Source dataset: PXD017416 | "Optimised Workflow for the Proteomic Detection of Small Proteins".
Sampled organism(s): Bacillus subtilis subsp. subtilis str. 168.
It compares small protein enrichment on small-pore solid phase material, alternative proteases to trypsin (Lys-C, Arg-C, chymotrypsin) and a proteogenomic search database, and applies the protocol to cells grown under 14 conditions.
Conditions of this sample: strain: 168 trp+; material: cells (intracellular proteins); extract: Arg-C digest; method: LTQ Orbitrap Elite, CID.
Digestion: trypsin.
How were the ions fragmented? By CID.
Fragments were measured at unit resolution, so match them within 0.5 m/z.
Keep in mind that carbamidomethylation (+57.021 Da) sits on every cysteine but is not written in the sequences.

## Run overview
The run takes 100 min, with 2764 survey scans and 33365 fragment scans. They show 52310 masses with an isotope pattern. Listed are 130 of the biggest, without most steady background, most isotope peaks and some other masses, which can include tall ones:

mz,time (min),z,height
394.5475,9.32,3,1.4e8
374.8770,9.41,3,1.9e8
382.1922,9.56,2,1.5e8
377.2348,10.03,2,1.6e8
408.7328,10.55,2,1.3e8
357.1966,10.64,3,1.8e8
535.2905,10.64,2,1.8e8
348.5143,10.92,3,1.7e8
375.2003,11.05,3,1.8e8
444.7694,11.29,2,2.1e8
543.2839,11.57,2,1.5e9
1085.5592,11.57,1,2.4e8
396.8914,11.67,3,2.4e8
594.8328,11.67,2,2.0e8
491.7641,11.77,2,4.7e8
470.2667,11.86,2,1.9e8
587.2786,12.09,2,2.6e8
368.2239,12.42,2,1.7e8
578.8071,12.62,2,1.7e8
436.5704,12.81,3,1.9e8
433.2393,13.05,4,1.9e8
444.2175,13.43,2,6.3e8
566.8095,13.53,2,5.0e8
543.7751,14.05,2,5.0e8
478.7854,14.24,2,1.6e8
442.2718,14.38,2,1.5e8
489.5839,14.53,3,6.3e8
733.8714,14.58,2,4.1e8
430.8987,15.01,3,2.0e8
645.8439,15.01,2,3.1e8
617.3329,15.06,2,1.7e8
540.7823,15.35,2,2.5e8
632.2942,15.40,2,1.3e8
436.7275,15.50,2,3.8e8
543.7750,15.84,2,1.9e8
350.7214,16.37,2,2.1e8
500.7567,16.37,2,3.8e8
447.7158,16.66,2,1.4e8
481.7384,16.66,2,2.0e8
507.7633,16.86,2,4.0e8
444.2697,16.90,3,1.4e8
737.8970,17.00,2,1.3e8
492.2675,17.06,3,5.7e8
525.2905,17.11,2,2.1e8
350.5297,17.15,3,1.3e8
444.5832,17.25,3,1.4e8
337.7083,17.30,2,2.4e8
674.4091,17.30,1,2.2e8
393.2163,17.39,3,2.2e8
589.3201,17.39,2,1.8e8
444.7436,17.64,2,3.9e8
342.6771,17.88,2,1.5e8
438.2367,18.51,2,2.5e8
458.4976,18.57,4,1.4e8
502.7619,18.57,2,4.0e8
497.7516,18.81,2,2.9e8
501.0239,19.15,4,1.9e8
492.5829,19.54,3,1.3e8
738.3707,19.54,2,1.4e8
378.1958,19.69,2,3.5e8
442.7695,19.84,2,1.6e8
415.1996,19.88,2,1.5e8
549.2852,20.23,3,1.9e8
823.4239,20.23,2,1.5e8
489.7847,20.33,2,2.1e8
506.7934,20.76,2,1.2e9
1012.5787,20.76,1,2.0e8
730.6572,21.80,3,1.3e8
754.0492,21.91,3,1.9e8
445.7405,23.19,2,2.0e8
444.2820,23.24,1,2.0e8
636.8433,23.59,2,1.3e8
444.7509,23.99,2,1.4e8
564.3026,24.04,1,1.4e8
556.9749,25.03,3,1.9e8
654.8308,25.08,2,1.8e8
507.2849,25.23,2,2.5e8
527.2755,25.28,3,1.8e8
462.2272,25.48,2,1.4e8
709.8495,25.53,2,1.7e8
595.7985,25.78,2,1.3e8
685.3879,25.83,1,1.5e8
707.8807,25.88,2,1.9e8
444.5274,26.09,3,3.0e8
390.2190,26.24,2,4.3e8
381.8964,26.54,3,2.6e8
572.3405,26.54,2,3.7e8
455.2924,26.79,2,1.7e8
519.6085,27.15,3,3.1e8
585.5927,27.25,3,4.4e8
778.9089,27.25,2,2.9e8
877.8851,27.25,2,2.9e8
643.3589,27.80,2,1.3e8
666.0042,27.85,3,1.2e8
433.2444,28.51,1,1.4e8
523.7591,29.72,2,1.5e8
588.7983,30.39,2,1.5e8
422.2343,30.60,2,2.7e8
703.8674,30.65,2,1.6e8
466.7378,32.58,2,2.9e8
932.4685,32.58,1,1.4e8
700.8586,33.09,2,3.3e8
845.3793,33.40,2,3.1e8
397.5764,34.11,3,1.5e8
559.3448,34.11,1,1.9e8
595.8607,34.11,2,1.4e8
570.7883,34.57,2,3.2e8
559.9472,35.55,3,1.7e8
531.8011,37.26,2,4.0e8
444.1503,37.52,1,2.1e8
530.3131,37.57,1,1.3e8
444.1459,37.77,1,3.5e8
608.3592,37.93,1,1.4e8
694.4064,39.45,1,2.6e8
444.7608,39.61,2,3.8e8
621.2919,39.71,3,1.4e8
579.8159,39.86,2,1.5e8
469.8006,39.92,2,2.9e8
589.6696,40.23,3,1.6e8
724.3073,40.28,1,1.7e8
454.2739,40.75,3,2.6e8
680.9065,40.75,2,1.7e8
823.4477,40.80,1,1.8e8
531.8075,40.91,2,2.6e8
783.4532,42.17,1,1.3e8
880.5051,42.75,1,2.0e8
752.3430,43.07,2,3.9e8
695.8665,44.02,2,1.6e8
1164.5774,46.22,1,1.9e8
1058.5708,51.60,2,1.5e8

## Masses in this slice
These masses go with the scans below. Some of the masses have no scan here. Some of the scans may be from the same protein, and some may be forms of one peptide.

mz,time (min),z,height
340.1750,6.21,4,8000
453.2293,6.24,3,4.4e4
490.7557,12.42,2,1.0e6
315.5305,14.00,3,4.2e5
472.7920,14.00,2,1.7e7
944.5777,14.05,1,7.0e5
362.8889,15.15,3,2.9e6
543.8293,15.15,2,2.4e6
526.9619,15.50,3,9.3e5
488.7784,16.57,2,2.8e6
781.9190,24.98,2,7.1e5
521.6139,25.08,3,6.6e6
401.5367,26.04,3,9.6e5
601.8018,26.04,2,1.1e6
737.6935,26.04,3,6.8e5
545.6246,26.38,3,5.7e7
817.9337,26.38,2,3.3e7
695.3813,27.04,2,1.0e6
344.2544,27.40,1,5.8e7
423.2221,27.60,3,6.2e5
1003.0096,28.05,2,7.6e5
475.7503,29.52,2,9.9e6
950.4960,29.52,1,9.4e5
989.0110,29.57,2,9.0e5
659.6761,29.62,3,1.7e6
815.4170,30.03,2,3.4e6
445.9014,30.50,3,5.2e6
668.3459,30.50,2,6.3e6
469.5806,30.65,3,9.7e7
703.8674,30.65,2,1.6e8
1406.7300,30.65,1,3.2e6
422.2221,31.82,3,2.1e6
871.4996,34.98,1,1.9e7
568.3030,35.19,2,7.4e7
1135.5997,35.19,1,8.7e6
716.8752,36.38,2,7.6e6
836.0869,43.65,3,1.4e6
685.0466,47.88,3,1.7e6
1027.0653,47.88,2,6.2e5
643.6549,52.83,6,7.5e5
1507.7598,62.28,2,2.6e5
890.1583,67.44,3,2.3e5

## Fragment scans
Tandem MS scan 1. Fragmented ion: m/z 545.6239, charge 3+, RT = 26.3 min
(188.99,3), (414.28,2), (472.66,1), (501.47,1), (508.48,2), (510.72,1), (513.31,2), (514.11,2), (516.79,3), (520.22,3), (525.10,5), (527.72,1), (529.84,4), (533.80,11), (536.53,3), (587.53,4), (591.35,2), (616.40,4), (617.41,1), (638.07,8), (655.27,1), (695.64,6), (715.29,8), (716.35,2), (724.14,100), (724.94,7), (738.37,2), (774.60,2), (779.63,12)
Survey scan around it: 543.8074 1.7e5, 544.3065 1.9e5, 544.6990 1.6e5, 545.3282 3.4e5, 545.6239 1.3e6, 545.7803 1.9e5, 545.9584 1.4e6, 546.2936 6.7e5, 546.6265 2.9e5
Explained peaks: y15²⁺ = 724.14 | y13²⁺ = 638.07 | y14²⁺ = 695.64 | y12²⁺ = 587.53 | y6 = 616.40 | b12-H2O²⁺ = 529.84 | y16³⁺ = 516.79 | b2 = 188.99 | y16²⁺ = 774.60 | y6 M+1 = 617.41
Peptide call: STGDTSAATKVGELVAK
P(correct): 99%
Close rivals: none found

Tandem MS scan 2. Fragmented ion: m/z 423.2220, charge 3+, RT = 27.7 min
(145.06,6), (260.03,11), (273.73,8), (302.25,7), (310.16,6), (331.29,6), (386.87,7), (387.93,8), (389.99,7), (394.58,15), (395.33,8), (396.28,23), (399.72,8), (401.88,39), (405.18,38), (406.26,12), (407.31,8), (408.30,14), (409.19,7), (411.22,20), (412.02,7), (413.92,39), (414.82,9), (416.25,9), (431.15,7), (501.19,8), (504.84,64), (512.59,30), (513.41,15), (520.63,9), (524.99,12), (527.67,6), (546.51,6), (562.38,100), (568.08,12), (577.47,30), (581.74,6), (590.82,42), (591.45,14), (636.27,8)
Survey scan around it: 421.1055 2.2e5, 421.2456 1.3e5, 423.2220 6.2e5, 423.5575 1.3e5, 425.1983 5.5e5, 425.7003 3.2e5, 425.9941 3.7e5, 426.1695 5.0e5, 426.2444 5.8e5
Explained peaks: y10²⁺ = 562.38 | y9²⁺ = 504.84 | y11²⁺ = 590.82 | b8²⁺ = 405.18 | b8-H2O²⁺ = 396.28 | y11³⁺ = 394.58 | b3 = 260.03 | y5²⁺ = 273.73 | y7²⁺ = 387.93 | b2 = 145.06 | y5 = 546.51
Peptide call: SGDFSIDSAIKK
P(correct): 99%
Close rivals: none found

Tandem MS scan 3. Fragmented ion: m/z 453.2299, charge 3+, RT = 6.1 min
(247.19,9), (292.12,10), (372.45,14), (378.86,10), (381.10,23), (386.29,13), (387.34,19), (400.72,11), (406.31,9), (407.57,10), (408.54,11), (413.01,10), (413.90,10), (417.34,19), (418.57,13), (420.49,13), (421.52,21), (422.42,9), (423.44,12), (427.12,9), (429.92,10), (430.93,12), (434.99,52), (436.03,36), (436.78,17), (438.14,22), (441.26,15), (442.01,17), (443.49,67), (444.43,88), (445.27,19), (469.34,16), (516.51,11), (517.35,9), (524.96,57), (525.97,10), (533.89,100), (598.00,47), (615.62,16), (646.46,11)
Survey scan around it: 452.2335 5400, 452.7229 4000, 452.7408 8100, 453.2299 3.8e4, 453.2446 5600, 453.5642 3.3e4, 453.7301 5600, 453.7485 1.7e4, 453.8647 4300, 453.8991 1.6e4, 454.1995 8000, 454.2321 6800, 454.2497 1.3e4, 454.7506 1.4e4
Explained peaks: y8²⁺ = 533.89 | y9²⁺ = 598.00 | y7²⁺ or b7-H2O²⁺ = 469.34 | y5 = 646.46 | b2 = 292.12
Peptide call: YKEYQENQKK
P(correct): 99%
Close rivals: none found

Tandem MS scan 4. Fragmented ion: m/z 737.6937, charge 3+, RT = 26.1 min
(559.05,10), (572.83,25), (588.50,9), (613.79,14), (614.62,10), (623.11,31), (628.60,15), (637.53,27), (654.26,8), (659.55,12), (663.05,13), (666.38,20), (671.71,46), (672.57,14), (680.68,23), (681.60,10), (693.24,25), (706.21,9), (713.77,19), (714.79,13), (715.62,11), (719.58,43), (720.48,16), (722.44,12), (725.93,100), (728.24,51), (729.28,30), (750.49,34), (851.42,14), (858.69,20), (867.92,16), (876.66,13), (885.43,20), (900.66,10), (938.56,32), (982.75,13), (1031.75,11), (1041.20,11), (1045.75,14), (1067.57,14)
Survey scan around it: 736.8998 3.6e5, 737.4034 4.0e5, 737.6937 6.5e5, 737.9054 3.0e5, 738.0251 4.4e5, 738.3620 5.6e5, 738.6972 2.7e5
Explained peaks: y8 = 750.49 | y10 = 938.56 | b12²⁺ = 637.53 | y7 = 693.24 | b11²⁺ = 572.83 | y9 = 851.42 | y11 = 1067.57 | b10 = 1045.75 | y17²⁺ = 876.66 | b20²⁺ = 982.75
Peptide call: SASTLDKDLNVESTGDTSAATK
P(correct): 90%
Close rivals: none found

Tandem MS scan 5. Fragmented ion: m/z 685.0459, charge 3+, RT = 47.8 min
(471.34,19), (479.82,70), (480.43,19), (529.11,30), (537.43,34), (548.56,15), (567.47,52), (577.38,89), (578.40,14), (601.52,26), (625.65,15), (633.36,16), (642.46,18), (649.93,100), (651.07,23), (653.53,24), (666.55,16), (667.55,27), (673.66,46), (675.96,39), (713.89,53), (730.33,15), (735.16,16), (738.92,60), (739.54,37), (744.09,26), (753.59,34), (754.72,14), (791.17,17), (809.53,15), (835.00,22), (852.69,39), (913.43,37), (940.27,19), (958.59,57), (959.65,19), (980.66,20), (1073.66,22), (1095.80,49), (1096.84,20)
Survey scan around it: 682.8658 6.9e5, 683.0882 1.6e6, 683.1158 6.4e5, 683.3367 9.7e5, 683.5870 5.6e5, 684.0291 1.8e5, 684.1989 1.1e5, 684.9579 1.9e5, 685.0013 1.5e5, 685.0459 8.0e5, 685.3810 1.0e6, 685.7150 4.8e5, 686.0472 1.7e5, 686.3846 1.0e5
Explained peaks: y5 = 577.38 | y9²⁺ = 479.82 | b14²⁺ = 738.92 | y9 = 958.59 | b5 = 567.47 | b10 = 1095.80 | b8 = 852.69 | y17²⁺ = 913.43 | y10²⁺ = 537.43 | b7 = 753.59 | y14²⁺ = 744.09 | y11²⁺ = 601.52 | y10 = 1073.66 | b10 M+1 = 1096.84 | b9 = 980.66 | y9 M+1 = 959.65 | b18²⁺ = 940.27 | b12²⁺ = 625.65 | b10²⁺ = 548.56 | b7 M+1 = 754.72 | y5 M+1 = 578.40
Peptide call: KVLLIDAVQDPGNLGTMIR
P(correct): 99%
Close rivals: none found

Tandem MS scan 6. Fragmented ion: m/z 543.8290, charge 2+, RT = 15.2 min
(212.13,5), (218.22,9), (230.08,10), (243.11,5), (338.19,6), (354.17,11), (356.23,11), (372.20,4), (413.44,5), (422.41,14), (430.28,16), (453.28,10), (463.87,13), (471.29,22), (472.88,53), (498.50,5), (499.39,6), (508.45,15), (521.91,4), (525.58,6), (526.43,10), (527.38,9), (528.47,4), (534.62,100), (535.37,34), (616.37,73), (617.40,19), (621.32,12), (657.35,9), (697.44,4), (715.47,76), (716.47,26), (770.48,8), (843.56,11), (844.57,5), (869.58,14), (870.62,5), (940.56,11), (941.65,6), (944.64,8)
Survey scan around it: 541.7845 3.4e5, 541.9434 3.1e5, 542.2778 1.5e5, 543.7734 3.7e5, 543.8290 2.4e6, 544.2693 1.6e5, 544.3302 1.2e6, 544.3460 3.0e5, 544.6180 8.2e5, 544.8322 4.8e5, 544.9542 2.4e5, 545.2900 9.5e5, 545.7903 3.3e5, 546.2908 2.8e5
Explained peaks: p-H2O²⁺ = 534.62 | y7 = 715.47 | y6 = 616.37 | y9²⁺ = 472.88 | y7 M+1 = 716.47 | b5 = 471.29 | y6 M+1 = 617.40 | y4 = 430.28 | y10²⁺ = 508.45 | y8²⁺ = 422.41 | b9 = 869.58 | y9-H2O²⁺ = 463.87 | b10 = 940.56 | b4-H2O = 354.17 | y8 = 843.56 | b5-H2O = 453.28 | b7 = 657.35 | y2 = 218.22 | y9 = 944.64 | b8 = 770.48 | b10 M+1 = 941.65 | y10-H2O²⁺ = 499.39 | y8 M+1 = 844.57 | b9 M+1 = 870.62 | b4 = 372.20 | y7-H2O = 697.44
Peptide call: AATKVGELVAK
P(correct): 99%
Close rivals: none found

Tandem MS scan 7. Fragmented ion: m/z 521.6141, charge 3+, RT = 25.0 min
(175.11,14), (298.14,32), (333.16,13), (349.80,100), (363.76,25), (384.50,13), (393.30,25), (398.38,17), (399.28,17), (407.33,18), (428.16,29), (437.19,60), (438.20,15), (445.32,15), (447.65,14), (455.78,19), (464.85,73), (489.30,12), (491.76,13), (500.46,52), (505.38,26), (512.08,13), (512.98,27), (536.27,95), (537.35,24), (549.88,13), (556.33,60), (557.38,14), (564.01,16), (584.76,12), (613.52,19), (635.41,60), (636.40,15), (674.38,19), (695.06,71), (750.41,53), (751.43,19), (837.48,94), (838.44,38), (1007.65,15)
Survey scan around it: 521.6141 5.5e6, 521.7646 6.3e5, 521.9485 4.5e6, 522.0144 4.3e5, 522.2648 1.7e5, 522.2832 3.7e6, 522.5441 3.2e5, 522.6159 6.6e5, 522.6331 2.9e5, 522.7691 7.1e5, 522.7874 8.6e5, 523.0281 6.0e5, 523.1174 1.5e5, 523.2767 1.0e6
Explained peaks: y4 = 536.27 | y7 = 837.48 | b9²⁺ = 464.85 | b13²⁺ = 695.06 | b5 = 556.33 | y3 = 437.19 | y5 = 635.41 | y6 = 750.41 | y7 M+1 = 838.44 | b4 = 428.16 | b10-H2O²⁺ = 505.38 | b7²⁺ = 363.76 | y4 M+1 = 537.35 | y6 M+1 = 751.43 | b9-H2O²⁺ = 455.78 | b8²⁺ = 407.33 | b8-H2O²⁺ = 398.38 | b11²⁺ = 564.01 | y3 M+1 = 438.20 | y5 M+1 = 636.40 | y9 = 1007.65 | b5 M+1 = 557.38 | y1 = 175.11
Peptide call: RAAEKGISDVVFDR
P(correct): 99%
Close rivals: none found

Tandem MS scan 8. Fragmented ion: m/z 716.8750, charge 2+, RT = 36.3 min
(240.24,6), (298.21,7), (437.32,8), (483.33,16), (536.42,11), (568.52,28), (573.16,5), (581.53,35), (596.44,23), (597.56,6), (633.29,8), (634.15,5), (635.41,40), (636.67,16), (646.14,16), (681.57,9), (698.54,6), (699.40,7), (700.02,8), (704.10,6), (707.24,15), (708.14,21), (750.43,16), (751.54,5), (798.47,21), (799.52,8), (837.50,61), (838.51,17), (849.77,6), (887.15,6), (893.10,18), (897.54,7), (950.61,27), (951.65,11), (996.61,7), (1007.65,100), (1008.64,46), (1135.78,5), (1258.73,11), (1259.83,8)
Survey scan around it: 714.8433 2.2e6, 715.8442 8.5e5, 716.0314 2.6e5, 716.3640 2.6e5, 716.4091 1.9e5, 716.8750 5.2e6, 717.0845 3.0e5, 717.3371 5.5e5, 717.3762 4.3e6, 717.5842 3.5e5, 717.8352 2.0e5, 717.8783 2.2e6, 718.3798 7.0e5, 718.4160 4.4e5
Relative to scan 7, the neutral mass is about 130.09 Da lighter. Recurring here: scan 7's y3, y4, y5, y6, y7 and y9. Shifted by that mass: scan 7's b4 to 298.21 (b3 here).
Explained peaks: y9 = 1007.65 | y7 = 837.50 | y9 M+1 = 1008.64 | y5 = 635.41 | y10²⁺ = 568.52 | y8 = 950.61 | b6 = 596.44 | b8 = 798.47 | p-H2O²⁺ = 708.14 | y7 M+1 = 838.51 | b5 = 483.33 | y6 = 750.43 | b12 = 1258.73 | y8 M+1 = 951.65 | y4 = 536.42 | y11²⁺ = 633.29 | y3 = 437.32 | b12 M+1 = 1259.83 | b8 M+1 = 799.52 | b9 = 897.54 | b3 = 298.21 | b10 = 996.61 | b6 M+1 = 597.56 | y6 M+1 = 751.54 | y10 = 1135.78
Peptide call: (+26.02)-AAEKGISDVVFDR
P(correct): 60%
Close rivals: none found

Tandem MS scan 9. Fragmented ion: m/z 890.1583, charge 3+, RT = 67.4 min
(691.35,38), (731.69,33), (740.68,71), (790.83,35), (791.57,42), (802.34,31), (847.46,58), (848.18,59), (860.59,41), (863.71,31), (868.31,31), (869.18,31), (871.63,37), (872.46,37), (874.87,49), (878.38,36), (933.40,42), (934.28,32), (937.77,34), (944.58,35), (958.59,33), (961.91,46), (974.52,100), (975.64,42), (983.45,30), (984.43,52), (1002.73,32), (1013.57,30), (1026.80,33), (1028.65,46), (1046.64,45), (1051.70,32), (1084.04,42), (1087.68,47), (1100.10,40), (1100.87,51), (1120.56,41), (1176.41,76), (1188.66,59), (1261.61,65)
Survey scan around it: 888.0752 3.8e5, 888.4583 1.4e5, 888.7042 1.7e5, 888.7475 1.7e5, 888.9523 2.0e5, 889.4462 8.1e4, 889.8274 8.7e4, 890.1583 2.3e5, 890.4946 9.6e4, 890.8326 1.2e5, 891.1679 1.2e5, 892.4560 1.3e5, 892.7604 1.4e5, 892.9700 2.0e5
Explained peaks: nothing assigned
Peptide call: no reliable match

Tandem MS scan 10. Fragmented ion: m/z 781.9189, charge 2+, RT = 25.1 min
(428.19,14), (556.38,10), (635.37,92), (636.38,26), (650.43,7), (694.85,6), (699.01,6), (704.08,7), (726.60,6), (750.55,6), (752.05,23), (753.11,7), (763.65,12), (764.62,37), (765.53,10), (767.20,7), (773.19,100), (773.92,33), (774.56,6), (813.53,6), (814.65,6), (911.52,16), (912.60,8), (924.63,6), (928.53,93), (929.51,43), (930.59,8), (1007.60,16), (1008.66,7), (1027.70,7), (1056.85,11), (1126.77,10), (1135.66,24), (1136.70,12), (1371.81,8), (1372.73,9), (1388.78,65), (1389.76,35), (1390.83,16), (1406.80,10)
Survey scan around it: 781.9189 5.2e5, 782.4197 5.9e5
The same neutral mass as scan 7, at another charge and at about the same time. Recurring here: scan 7's b4, b5, y5, y6 and y9.
Explained peaks: p-H2O²⁺ = 773.19 | b9 = 928.53 | y5 = 635.37 | b13 = 1388.78 | b9 M+1 = 929.51 | b13 M+1 = 1389.76 | y5 M+1 = 636.38 | y10 = 1135.66 | y9 = 1007.60 | b9-NH3 = 911.52 | b4 = 428.19 | y10 M+1 = 1136.70 | b11 = 1126.77 | b5 = 556.38 | y13 = 1406.80 | b13-NH3 M+1 = 1372.73 | b13-NH3 = 1371.81 | b9-NH3 M+1 = 912.60 | y9 M+1 = 1008.66 | b10 = 1027.70 | y13²⁺ = 704.08 | y6 = 750.55 | b8 = 813.53 | b7 = 726.60
Peptide call: RAAEKGISDVVFDR
P(correct): 99%
Close rivals: none found

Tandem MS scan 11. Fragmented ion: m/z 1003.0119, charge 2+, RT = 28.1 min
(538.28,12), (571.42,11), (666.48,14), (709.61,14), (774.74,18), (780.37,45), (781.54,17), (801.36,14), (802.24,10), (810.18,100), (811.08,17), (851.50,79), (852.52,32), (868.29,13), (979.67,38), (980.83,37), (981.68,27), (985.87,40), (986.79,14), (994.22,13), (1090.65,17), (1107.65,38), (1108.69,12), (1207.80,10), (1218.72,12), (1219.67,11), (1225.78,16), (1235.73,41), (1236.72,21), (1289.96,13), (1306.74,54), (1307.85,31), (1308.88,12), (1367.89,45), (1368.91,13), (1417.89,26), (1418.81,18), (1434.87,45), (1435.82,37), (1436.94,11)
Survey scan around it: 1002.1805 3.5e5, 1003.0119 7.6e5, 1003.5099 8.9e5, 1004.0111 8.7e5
Explained peaks: y14²⁺ = 810.18 | y7 = 851.50 | y11 = 1306.74 | y6 = 780.37 | y12 = 1434.87 | y10 = 1235.73 | y8 = 979.67 | y9 = 1107.65 | y12 M+1 = 1435.82 | y7 M+1 = 852.52 | y11 M+1 = 1307.85 | y10 M+1 = 1236.72 | y13²⁺ = 774.74 | y6 M+1 = 781.54 | y9-NH3 = 1090.65 | b12 = 1225.78 | y5 = 666.48 | p-H2O²⁺ = 994.22 | y4 = 538.28 | y10-NH3 = 1218.72 | y9 M+1 = 1108.69 | b6 = 571.42 | y10-NH3 M+1 = 1219.67 | b12-H2O = 1207.80
Peptide call: TGLDAIQAQQKANQFSER
P(correct): 99%
Close rivals: none found

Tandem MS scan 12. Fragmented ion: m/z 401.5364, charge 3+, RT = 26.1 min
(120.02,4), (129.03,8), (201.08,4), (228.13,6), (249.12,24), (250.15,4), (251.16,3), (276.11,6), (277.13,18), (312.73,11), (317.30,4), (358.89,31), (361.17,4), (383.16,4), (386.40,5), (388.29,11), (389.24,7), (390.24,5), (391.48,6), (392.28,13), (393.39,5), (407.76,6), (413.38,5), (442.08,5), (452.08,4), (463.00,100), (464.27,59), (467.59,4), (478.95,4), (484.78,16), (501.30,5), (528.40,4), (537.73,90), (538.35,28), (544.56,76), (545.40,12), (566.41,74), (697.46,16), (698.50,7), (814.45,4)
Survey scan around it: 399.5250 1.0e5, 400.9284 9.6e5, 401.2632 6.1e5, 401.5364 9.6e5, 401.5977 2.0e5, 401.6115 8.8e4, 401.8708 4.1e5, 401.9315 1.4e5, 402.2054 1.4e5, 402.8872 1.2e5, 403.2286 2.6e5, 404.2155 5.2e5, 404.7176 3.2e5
Explained peaks: y9²⁺ = 537.73 | y10²⁺ = 566.41 | y8²⁺ = 464.27 | y9³⁺ = 358.89 | b2 = 129.03 | y7²⁺ = 407.76 | b3 = 276.11 | y2-NH3 = 201.08 | F immonium = 120.02 | y7 = 814.45
Peptide call: AGFISEHWGAK
P(correct): 99%
Close rivals: none found

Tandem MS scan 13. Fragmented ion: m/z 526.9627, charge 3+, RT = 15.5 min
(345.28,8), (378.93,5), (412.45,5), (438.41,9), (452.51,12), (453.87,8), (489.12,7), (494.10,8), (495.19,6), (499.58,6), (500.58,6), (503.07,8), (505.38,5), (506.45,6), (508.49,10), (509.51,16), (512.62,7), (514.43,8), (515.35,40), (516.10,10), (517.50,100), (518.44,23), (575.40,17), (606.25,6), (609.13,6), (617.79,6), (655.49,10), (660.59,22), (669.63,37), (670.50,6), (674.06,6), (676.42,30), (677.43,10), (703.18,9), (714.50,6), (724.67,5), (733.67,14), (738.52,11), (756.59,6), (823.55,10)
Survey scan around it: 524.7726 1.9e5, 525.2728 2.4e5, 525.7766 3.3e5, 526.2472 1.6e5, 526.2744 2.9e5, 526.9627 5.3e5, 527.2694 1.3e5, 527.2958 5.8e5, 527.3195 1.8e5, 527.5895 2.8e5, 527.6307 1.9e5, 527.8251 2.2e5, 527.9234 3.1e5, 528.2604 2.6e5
Explained peaks: y12²⁺ = 669.63 | y6 = 676.42 | y12-H2O²⁺ = 660.59 | y5 = 575.40 | y13²⁺ = 733.67 | b8²⁺ = 452.51 | b7-H2O = 738.52 | b6 = 655.49 | y7 = 823.55 | y6 M+1 = 677.43 | y3 = 345.28 | b9²⁺ = 503.07 | b7 = 756.59 | b7²⁺ = 378.93
Peptide call: LKEKGVTFTTEPTK
P(correct): 99%
Close rivals: none found

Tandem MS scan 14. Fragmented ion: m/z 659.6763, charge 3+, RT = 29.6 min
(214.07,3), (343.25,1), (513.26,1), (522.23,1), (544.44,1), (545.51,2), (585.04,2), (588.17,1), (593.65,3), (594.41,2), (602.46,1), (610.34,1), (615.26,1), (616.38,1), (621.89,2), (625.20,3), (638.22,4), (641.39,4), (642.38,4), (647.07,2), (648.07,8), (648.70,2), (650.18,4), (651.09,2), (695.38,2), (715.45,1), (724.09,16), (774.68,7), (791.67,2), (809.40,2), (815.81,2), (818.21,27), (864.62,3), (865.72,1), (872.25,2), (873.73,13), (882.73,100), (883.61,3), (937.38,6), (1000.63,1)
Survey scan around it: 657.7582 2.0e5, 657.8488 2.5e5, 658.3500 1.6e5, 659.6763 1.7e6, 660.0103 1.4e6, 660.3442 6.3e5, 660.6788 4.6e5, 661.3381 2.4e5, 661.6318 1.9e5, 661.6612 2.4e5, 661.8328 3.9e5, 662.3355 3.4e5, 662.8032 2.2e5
Explained peaks: y18²⁺ = 882.73 | y17²⁺ = 818.21 | y15²⁺ = 724.09 | y18-H2O²⁺ = 873.73 | y13²⁺ = 638.22 | b2 = 214.07 | y19³⁺ = 621.89
Peptide call: NVESTGDTSAATKVGELVAK
P(correct): 90%
Close rivals: none found

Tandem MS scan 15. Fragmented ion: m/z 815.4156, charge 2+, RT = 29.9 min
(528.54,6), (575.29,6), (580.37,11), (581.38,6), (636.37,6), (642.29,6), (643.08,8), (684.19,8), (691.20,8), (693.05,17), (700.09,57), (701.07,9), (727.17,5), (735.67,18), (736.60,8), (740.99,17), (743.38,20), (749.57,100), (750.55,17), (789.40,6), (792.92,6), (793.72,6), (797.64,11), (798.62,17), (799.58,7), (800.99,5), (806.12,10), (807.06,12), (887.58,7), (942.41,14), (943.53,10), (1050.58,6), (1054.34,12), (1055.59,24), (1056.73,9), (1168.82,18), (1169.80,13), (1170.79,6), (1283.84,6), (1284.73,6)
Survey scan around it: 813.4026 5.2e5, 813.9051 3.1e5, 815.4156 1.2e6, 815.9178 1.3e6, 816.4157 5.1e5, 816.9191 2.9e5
Explained peaks: b13²⁺ = 749.57 | b12²⁺ = 700.09 | b9 = 1055.59 | b6 = 743.38 | b10 = 1168.82 | b8 = 942.41 | b10 M+1 = 1169.80 | b5 = 580.37 | b8 M+1 = 943.53 | b9 M+1 = 1056.73 | y8 = 887.58 | b11 = 1283.84 | y9 = 1050.58 | y5 = 575.29 | b11 M+1 = 1284.73
Peptide call: SNKHIYAQIIDDVN
P(correct): 99%
Close rivals: none found

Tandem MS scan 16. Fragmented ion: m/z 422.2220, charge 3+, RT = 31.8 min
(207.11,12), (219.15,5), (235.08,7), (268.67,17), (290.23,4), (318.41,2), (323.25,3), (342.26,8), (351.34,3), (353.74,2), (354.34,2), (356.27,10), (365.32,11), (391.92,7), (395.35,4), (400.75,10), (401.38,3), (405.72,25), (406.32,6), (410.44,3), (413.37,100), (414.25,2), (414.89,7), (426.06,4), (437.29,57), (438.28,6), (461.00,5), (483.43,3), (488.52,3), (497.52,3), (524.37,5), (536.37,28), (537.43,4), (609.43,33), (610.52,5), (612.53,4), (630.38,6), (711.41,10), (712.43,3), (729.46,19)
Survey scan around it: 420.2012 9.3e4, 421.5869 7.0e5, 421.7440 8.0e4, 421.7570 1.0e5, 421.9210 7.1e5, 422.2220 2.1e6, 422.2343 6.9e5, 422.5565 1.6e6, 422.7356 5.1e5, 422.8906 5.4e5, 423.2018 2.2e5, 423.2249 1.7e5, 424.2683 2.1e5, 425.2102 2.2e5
Compared with scan 7, this peptide measures about 298.18 Da lighter. The peaks in common include scan 7's y3 and y4. Moved by the same mass, divided by the ion's charge: that scan's b11²⁺ to 414.89 (b8²⁺ here).
Explained peaks: y3 = 437.29 | y4 = 536.37 | b8-H2O²⁺ = 405.72 | b7 = 729.46 | y4²⁺ = 268.67 | b7²⁺ = 365.32 | b7-H2O = 711.41 | b7-H2O²⁺ = 356.27 | b8²⁺ = 414.89 | y3 M+1 = 438.28 | b6 = 630.38 | y3²⁺ = 219.15 | y2 = 290.23 | y4 M+1 = 537.43 | b9²⁺ = 488.52 | y5²⁺ = 318.41
Peptide call: EKGISDVVFDR
P(correct): 80%
Close rivals: none found

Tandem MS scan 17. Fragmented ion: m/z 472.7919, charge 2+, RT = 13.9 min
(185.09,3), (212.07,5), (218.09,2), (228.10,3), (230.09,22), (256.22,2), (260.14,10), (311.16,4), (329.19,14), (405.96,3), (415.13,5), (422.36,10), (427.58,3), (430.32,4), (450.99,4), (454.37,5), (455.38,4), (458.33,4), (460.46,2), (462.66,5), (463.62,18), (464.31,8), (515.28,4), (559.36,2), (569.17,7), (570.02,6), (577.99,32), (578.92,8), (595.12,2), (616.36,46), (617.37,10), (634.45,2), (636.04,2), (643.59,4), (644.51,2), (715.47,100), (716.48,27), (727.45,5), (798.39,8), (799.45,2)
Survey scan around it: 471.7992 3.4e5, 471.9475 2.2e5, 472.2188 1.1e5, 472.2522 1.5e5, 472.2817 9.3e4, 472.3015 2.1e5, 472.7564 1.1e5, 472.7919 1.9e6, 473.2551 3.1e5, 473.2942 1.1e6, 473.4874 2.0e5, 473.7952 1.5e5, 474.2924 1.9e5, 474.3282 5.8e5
Relative to scan 6, the neutral mass is about 142.07 Da lighter. Shared peaks include scan 6's y2, y4, y6, y7 and y8²⁺. Shifted by that mass: scan 6's b4 to 230.09 (b2 here), b5 to 329.19 (b3 here), b7 to 515.28 (b5 here), b9 to 727.45 (b7 here), b10 to 798.39 (b8 here).
Explained peaks: y7 = 715.47 | y6 = 616.36 | y7 M+1 = 716.48 | b2 = 230.09 | p-H2O²⁺ = 463.62 | b3 = 329.19 | y6 M+1 = 617.37 | y8²⁺ = 422.36 | b8 = 798.39 | b7 = 727.45 | b2-H2O = 212.07 | b3-H2O = 311.16 | b5 = 515.28 | y4 = 430.32 | b8 M+1 = 799.45 | y5 = 559.36 | y2 = 218.09
Peptide call: TKVGELVAK
P(correct): 99%
Close rivals: none found

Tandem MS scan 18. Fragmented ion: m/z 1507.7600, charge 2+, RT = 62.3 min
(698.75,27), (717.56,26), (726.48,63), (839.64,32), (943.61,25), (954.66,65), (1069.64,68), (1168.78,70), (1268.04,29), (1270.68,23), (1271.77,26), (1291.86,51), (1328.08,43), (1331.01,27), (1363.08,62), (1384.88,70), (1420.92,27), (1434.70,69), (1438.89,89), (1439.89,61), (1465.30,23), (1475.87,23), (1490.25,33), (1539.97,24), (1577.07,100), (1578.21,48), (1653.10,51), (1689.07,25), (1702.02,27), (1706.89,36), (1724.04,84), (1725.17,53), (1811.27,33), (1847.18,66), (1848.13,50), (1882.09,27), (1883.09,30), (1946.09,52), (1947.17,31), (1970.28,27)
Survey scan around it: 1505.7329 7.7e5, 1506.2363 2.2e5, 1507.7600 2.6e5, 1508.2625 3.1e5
Explained peaks: y15 = 1577.07 | b13 = 1438.89 | b16 = 1724.04 | b26²⁺ = 1384.88 | b10 = 1168.78 | b27²⁺ = 1434.70 | b9 = 1069.64 | y18 = 1847.18 | b8 = 954.66 | b6 = 726.48 | y13 = 1363.08 | b13 M+1 = 1439.89 | b16 M+1 = 1725.17 | y19 = 1946.09 | y12 = 1291.86 | b15 = 1653.10 | y18 M+1 = 1848.13 | y15 M+1 = 1578.21 | b25²⁺ = 1328.08 | b17 = 1811.27 | b7 = 839.64 | y19 M+1 = 1947.17 | b18 M+1 = 1883.09 | b18 = 1882.09 | b13-H2O = 1420.92 | a6 = 698.75 | y6 = 717.56 | b14 = 1539.97 | y14 = 1475.87
Peptide call: HIYAQIIDDVNGVTLASASTLDKDLNVE
P(correct): 99%
Close rivals: none found

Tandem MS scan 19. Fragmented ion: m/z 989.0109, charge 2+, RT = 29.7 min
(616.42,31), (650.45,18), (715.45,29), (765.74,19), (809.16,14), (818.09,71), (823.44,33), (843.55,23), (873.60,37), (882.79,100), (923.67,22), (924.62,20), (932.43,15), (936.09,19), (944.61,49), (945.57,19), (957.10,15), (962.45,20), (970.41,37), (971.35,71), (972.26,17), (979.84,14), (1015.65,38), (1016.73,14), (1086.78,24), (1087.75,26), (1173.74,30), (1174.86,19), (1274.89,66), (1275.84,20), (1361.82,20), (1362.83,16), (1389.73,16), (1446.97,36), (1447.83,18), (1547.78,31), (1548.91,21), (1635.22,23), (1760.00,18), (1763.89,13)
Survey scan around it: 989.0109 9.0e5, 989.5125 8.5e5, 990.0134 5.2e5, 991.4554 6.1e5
Compared with scan 6, the neutral mass is about 890.36 Da heavier. Shared peaks include scan 6's y6, y7, y8 and y9. Shifted by that mass: scan 6's b5 to 1361.82 (b14 here), b9 to 1760.00 (b18 here).
Explained peaks: y18²⁺ = 882.79 | y17²⁺ = 818.09 | y13 = 1274.89 | y9 = 944.61 | y10 = 1015.65 | y18-H2O²⁺ or b9-H2O = 873.60 | y15 = 1446.97 | y16 or b16 = 1547.78 | y6 = 616.42 | y12 = 1173.74 | y7 = 715.45 | y11 = 1086.78 | y8 = 843.55 | y13 M+1 = 1275.84 | b14 = 1361.82 | b10 = 962.45 | y12 M+1 = 1174.86 | y9 M+1 = 945.57 | b18 = 1760.00 | y15 M+1 = 1447.83 | y14 = 1389.73 | b14 M+1 = 1362.83 | y10 M+1 = 1016.73 | y17-H2O²⁺ = 809.16 | p-H2O²⁺ = 979.84 | y18 = 1763.89
Peptide call: NVESTGDTSAATKVGELVAK
P(correct): 99%
Close rivals: none found

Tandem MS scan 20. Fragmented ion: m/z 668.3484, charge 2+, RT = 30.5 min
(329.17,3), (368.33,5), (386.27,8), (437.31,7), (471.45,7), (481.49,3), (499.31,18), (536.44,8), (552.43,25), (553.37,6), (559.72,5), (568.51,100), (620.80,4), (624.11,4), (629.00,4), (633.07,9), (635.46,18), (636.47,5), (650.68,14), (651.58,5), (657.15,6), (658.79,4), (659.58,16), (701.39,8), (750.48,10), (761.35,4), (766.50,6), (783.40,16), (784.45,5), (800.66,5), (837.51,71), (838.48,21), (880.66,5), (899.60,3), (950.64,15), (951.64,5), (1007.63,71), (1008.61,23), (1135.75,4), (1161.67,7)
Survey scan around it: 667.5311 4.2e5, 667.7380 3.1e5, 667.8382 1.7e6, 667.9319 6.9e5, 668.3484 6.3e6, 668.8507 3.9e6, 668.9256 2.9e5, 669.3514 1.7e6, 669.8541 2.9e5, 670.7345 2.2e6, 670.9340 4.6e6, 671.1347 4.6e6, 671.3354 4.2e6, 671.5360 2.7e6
Against scan 7, the neutral mass is about 227.14 Da lighter. The peaks in common include that scan's y3, y4, y5, y6, y7 and y9. Shifted by that mass: that scan's b5 to 329.17 (b3 here).
Explained peaks: y10²⁺ = 568.51 | y7 = 837.51 | y9 = 1007.63 | y9 M+1 = 1008.61 | y7 M+1 = 838.48 | b5 = 499.31 | y5 = 635.46 | b8-NH3 = 783.40 | p-H2O²⁺ = 659.58 | y8 = 950.64 | y6 = 750.48 | y11²⁺ = 633.07 | b4 = 386.27 | b7 = 701.39 | y4 = 536.44 | a5 = 471.45 | b11 = 1161.67 | y3 = 437.31 | b8-NH3 M+1 = 784.45 | y8 M+1 = 951.64 | b4-H2O = 368.33 | y5 M+1 = 636.47 | y10 = 1135.75 | b3 = 329.17 | b9 = 899.60 | b5-H2O = 481.49
Peptide call: AEKGISDVVFDR
P(correct): 99%
Close rivals: none found

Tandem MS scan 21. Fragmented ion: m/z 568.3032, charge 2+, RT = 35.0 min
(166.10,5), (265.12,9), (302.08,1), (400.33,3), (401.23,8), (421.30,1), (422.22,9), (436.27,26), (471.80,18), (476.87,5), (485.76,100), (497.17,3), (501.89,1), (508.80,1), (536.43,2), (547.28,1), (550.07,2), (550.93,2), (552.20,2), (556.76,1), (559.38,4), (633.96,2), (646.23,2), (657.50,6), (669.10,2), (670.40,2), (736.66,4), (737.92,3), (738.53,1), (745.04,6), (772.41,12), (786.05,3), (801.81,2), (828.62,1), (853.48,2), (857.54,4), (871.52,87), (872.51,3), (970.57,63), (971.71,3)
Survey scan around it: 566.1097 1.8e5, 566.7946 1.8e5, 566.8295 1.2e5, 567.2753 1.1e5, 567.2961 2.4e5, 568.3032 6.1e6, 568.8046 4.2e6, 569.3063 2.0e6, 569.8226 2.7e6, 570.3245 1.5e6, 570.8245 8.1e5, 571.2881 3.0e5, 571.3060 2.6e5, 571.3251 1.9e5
Explained peaks: b10²⁺ = 485.76 | b9 = 871.52 | b10 = 970.57 | b9²⁺ = 436.27 | b8 = 772.41 | y2 = 265.12 | b7 = 657.50 | y1 = 166.10 | p-H2O²⁺ = 559.38 | b9 M+1 = 872.51 | b10 M+1 = 971.71 | b4 = 400.33 | b9-H2O = 853.48
Peptide call: AAEKGISDVVF
P(correct): 99%
Close rivals: none found

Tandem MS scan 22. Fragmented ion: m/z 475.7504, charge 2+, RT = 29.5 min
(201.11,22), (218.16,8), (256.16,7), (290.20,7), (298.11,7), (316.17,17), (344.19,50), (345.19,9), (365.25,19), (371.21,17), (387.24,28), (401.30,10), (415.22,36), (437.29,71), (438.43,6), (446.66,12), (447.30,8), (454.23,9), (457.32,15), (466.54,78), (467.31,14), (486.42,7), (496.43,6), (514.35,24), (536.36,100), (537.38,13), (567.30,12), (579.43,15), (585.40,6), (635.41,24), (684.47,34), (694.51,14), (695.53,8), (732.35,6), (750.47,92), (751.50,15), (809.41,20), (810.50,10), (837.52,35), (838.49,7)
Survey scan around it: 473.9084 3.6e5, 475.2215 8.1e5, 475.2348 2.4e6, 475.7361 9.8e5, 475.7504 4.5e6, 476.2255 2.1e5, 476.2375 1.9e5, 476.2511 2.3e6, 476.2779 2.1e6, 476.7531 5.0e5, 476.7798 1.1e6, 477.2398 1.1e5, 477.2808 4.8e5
Compared with scan 20, this peptide measures about 385.20 Da lighter. Shared peaks include scan 20's y3, y4, y5, y6 and y7. Shifted by that mass: scan 20's b7 to 316.17 (b3 here), b9 to 514.35 (b5 here).
Explained peaks: y4 = 536.36 | y6 = 750.47 | p-H2O²⁺ = 466.54 | y3 = 437.29 | b4 = 415.22 | y7 = 837.52 | a4 = 387.24 | b5 = 514.35 | y5 = 635.41 | b2 = 201.11 | b3 = 316.17 | y6 M+1 = 751.50 | y4 M+1 = 537.38 | y7 M+1 = 838.49 | y2 = 290.20 | b3-H2O = 298.11 | a5 = 486.42 | y3 M+1 = 438.43 | y6-H2O = 732.35 | b5-H2O = 496.43
Peptide call: ISDVVFDR
P(correct): 99%
Close rivals: none found

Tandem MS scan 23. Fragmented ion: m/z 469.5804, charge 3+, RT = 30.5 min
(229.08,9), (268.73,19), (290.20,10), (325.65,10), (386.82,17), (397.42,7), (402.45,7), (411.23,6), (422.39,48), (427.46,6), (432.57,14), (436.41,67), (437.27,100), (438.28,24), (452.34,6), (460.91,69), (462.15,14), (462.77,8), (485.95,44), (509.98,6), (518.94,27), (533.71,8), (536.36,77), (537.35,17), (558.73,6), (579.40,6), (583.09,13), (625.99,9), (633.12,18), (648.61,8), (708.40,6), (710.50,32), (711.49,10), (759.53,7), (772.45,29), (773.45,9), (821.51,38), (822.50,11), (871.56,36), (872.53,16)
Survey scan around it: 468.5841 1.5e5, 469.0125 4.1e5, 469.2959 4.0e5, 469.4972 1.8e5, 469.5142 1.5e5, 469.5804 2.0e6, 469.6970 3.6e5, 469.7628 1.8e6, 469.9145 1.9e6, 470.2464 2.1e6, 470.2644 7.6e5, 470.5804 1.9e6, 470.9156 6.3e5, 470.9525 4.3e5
Compared with scan 20, this peptide measures about 71.04 Da heavier. The peaks in common include scan 20's y3, y4 and y11²⁺. Moved by the same mass: that scan's b7 to 772.45 (b8 here).
Explained peaks: y3 = 437.27 | y4 = 536.36 | b9²⁺ = 436.41 | y11³⁺ = 422.39 | b10²⁺ = 485.95 | b9 = 871.56 | b8 = 772.45 | y3 M+1 = 438.28 | y4²⁺ = 268.73 | y11²⁺ = 633.12 | b8²⁺ = 386.82 | y4 M+1 = 537.35 | b9 M+1 = 872.53 | y2 = 290.20 | b5²⁺ = 229.08 | b8 M+1 = 773.45 | b9-H2O²⁺ = 427.46
Peptide call: AAEKGISDVVFDR
P(correct): 99%
Close rivals: none found

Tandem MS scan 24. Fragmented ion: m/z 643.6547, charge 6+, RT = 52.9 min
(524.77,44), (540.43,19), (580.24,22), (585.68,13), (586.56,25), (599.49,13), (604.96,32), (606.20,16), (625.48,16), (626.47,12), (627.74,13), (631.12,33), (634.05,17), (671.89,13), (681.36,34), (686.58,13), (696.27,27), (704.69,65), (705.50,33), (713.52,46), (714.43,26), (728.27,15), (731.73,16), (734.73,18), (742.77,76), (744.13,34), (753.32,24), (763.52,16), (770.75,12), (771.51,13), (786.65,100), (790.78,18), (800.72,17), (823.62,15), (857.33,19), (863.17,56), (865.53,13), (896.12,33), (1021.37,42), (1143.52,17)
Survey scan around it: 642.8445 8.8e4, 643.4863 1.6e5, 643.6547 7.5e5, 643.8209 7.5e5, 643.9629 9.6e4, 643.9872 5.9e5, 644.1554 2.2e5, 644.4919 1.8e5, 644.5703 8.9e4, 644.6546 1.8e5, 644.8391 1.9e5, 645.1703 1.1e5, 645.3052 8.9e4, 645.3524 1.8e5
Explained peaks: y12²⁺ = 786.65 | y21³⁺ = 863.17 | b20³⁺ = 713.52 | b19²⁺ = 1021.37 | b14²⁺ = 744.13 | b19³⁺ = 681.36 | y22³⁺ = 896.12 | y9²⁺ = 604.96 | b11²⁺ = 586.56 | y18³⁺ = 753.32 | y8²⁺ = 540.43 | b21²⁺ or a11 = 1143.52 | b15²⁺ = 800.72 | b13²⁺ = 686.58
Peptide call: LAESGIFKDPIVTDILKAEPFYEAEGYHQHFYK at M+1
P(correct): 70%
Close rivals: LAESGIFKDPIVTDILKAEPFYEAEGYHQ(+0.98)HFYK (prob. 10%)
The 1 Da shift has two readings: isotope or deamidation.

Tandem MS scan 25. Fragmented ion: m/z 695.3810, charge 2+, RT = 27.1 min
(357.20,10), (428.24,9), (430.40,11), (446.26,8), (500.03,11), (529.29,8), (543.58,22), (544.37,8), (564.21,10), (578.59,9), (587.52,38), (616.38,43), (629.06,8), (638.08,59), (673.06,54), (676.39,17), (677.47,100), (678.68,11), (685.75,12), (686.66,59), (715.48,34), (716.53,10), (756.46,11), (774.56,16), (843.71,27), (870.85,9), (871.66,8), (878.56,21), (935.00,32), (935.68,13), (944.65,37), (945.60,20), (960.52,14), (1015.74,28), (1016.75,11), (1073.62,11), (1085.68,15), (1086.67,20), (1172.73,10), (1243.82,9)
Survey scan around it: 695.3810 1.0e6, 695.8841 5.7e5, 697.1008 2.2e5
Relative to scan 1, this peptide measures about 245.10 Da lighter. Shared peaks include scan 1's y6, y12²⁺ and y13²⁺.
Explained peaks: p-H2O²⁺ = 686.66 | y13²⁺ = 638.08 | y6 = 616.38 | y12²⁺ = 587.52 | y9 = 944.65 | y7 = 715.48 | y10 = 1015.74 | y8 = 843.71 | y11 = 1086.67 | y9 M+1 = 945.60 | b8 = 774.56 | b10 = 960.52 | y10 M+1 = 1016.75 | b11 = 1073.62 | b8-H2O = 756.46 | y4 = 430.40 | y7 M+1 = 716.53 | b12 = 1172.73 | b4-H2O = 357.20 | b5-H2O = 428.24 | b13 = 1243.82 | b5 = 446.26 | y13-H2O²⁺ = 629.06 | b6-H2O = 529.29
Peptide call: DTSAATKVGELVAK
P(correct): 99%
Close rivals: none found

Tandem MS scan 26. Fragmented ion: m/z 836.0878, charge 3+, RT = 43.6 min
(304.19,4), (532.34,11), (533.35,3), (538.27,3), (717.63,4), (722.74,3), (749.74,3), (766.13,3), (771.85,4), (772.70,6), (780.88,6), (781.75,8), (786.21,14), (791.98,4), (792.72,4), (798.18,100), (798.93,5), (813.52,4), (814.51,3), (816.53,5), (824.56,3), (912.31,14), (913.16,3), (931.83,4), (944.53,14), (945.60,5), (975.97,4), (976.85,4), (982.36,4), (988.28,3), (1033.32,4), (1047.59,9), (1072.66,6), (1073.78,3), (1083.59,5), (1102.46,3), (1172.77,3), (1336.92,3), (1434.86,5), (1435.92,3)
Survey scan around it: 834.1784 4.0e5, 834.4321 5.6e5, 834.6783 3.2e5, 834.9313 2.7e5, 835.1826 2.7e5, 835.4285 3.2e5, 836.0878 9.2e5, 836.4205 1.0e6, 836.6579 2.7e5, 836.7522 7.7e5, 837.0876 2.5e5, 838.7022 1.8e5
Explained peaks: y20³⁺ = 798.18 | y15²⁺ = 912.31 | y8 = 944.53 | y4 = 532.34 | y9 = 1072.66 | b12 = 1434.86 | y8 M+1 = 945.60 | y2 = 304.19 | y7-H2O = 813.52 | y4 M+1 = 533.35 | b10 = 1172.77 | y12²⁺ = 749.74 | y9 M+1 = 1073.78 | b12 M+1 = 1435.92 | b17²⁺ = 988.28 | b5-H2O = 538.27
Peptide call: DPETLKPVEYYVKLPSDVEER
P(correct): 99%
Close rivals: none found

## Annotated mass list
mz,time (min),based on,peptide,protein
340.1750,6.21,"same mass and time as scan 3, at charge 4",YKEYQENQKK,yueB
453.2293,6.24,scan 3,YKEYQENQKK,yueB
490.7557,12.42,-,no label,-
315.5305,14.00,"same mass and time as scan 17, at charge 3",TKVGELVAK,rplR
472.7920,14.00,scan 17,TKVGELVAK,rplR
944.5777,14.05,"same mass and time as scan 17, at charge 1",TKVGELVAK,rplR
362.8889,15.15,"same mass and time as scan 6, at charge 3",AATKVGELVAK,rplR
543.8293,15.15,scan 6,AATKVGELVAK,rplR
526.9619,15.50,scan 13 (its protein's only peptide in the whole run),LKEKGVTFTTEPTK,yurT (rests on one peptide)
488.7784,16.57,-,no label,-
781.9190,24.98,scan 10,RAAEKGISDVVFDR,rplR
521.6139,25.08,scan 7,RAAEKGISDVVFDR,rplR
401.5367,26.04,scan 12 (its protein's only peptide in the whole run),AGFISEHWGAK,msrA (rests on one peptide)
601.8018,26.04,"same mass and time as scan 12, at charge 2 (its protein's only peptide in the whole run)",AGFISEHWGAK,msrA (rests on one peptide)
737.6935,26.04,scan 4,SASTLDKDLNVESTGDTSAATK,rplR
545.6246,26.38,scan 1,STGDTSAATKVGELVAK,rplR
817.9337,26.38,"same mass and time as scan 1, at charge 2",STGDTSAATKVGELVAK,rplR
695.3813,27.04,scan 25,DTSAATKVGELVAK,rplR
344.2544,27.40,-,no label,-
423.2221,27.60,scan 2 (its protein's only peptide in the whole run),SGDFSIDSAIKK,cwlQ (rests on one peptide)
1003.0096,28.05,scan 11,TGLDAIQAQQKANQFSER,yueB
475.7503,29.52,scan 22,ISDVVFDR,rplR
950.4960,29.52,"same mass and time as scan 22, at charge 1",ISDVVFDR,rplR
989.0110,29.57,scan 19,NVESTGDTSAATKVGELVAK,rplR
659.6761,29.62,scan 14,NVESTGDTSAATKVGELVAK,rplR
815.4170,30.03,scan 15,SNKHIYAQIIDDVN,rplR
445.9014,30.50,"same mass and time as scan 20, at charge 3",AEKGISDVVFDR,rplR
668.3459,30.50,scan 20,AEKGISDVVFDR,rplR
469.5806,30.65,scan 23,AAEKGISDVVFDR,rplR
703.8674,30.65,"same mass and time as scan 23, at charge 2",AAEKGISDVVFDR,rplR
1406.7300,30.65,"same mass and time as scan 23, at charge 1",AAEKGISDVVFDR,rplR
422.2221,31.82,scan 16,EKGISDVVFDR (uncertain),"rplR, if the peptide is right"
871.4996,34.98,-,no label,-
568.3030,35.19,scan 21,AAEKGISDVVF,rplR
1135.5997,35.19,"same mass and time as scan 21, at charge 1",AAEKGISDVVF,rplR
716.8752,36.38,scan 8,(+26.02)-AAEKGISDVVFDR (uncertain),"rplR, if the peptide is right"
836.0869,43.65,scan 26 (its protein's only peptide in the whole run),DPETLKPVEYYVKLPSDVEER,upp (rests on one peptide)
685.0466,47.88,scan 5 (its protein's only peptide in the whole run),KVLLIDAVQDPGNLGTMIR,rlmP (rests on one peptide)
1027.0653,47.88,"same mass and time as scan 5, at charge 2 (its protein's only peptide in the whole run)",KVLLIDAVQDPGNLGTMIR,rlmP (rests on one peptide)
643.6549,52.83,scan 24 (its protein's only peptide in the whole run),LAESGIFKDPIVTDILKAEPFYEAEGYHQHFYK at M+1 (uncertain),"msrA, if the peptide is right (rests on one peptide)"
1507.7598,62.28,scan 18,HIYAQIIDDVNGVTLASASTLDKDLNVE,rplR
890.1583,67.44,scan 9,no label,-

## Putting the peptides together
- Scans 1, 4, 6, 7, 10, 14, 15, 17, 18, 19, 20, 21, 22, 23 and 25: 13 peptides of Large ribosomal subunit protein uL18 (rplR, P46899). These scans cover residues 36-97 of its 120 residues. Scans 8 and 16 may belong here too.
- Scans 3 and 11: 2 peptides of ESX secretion system protein YueB (yueB, O32101). These scans cover residues 253-262 and 277-294 of its 1076 residues.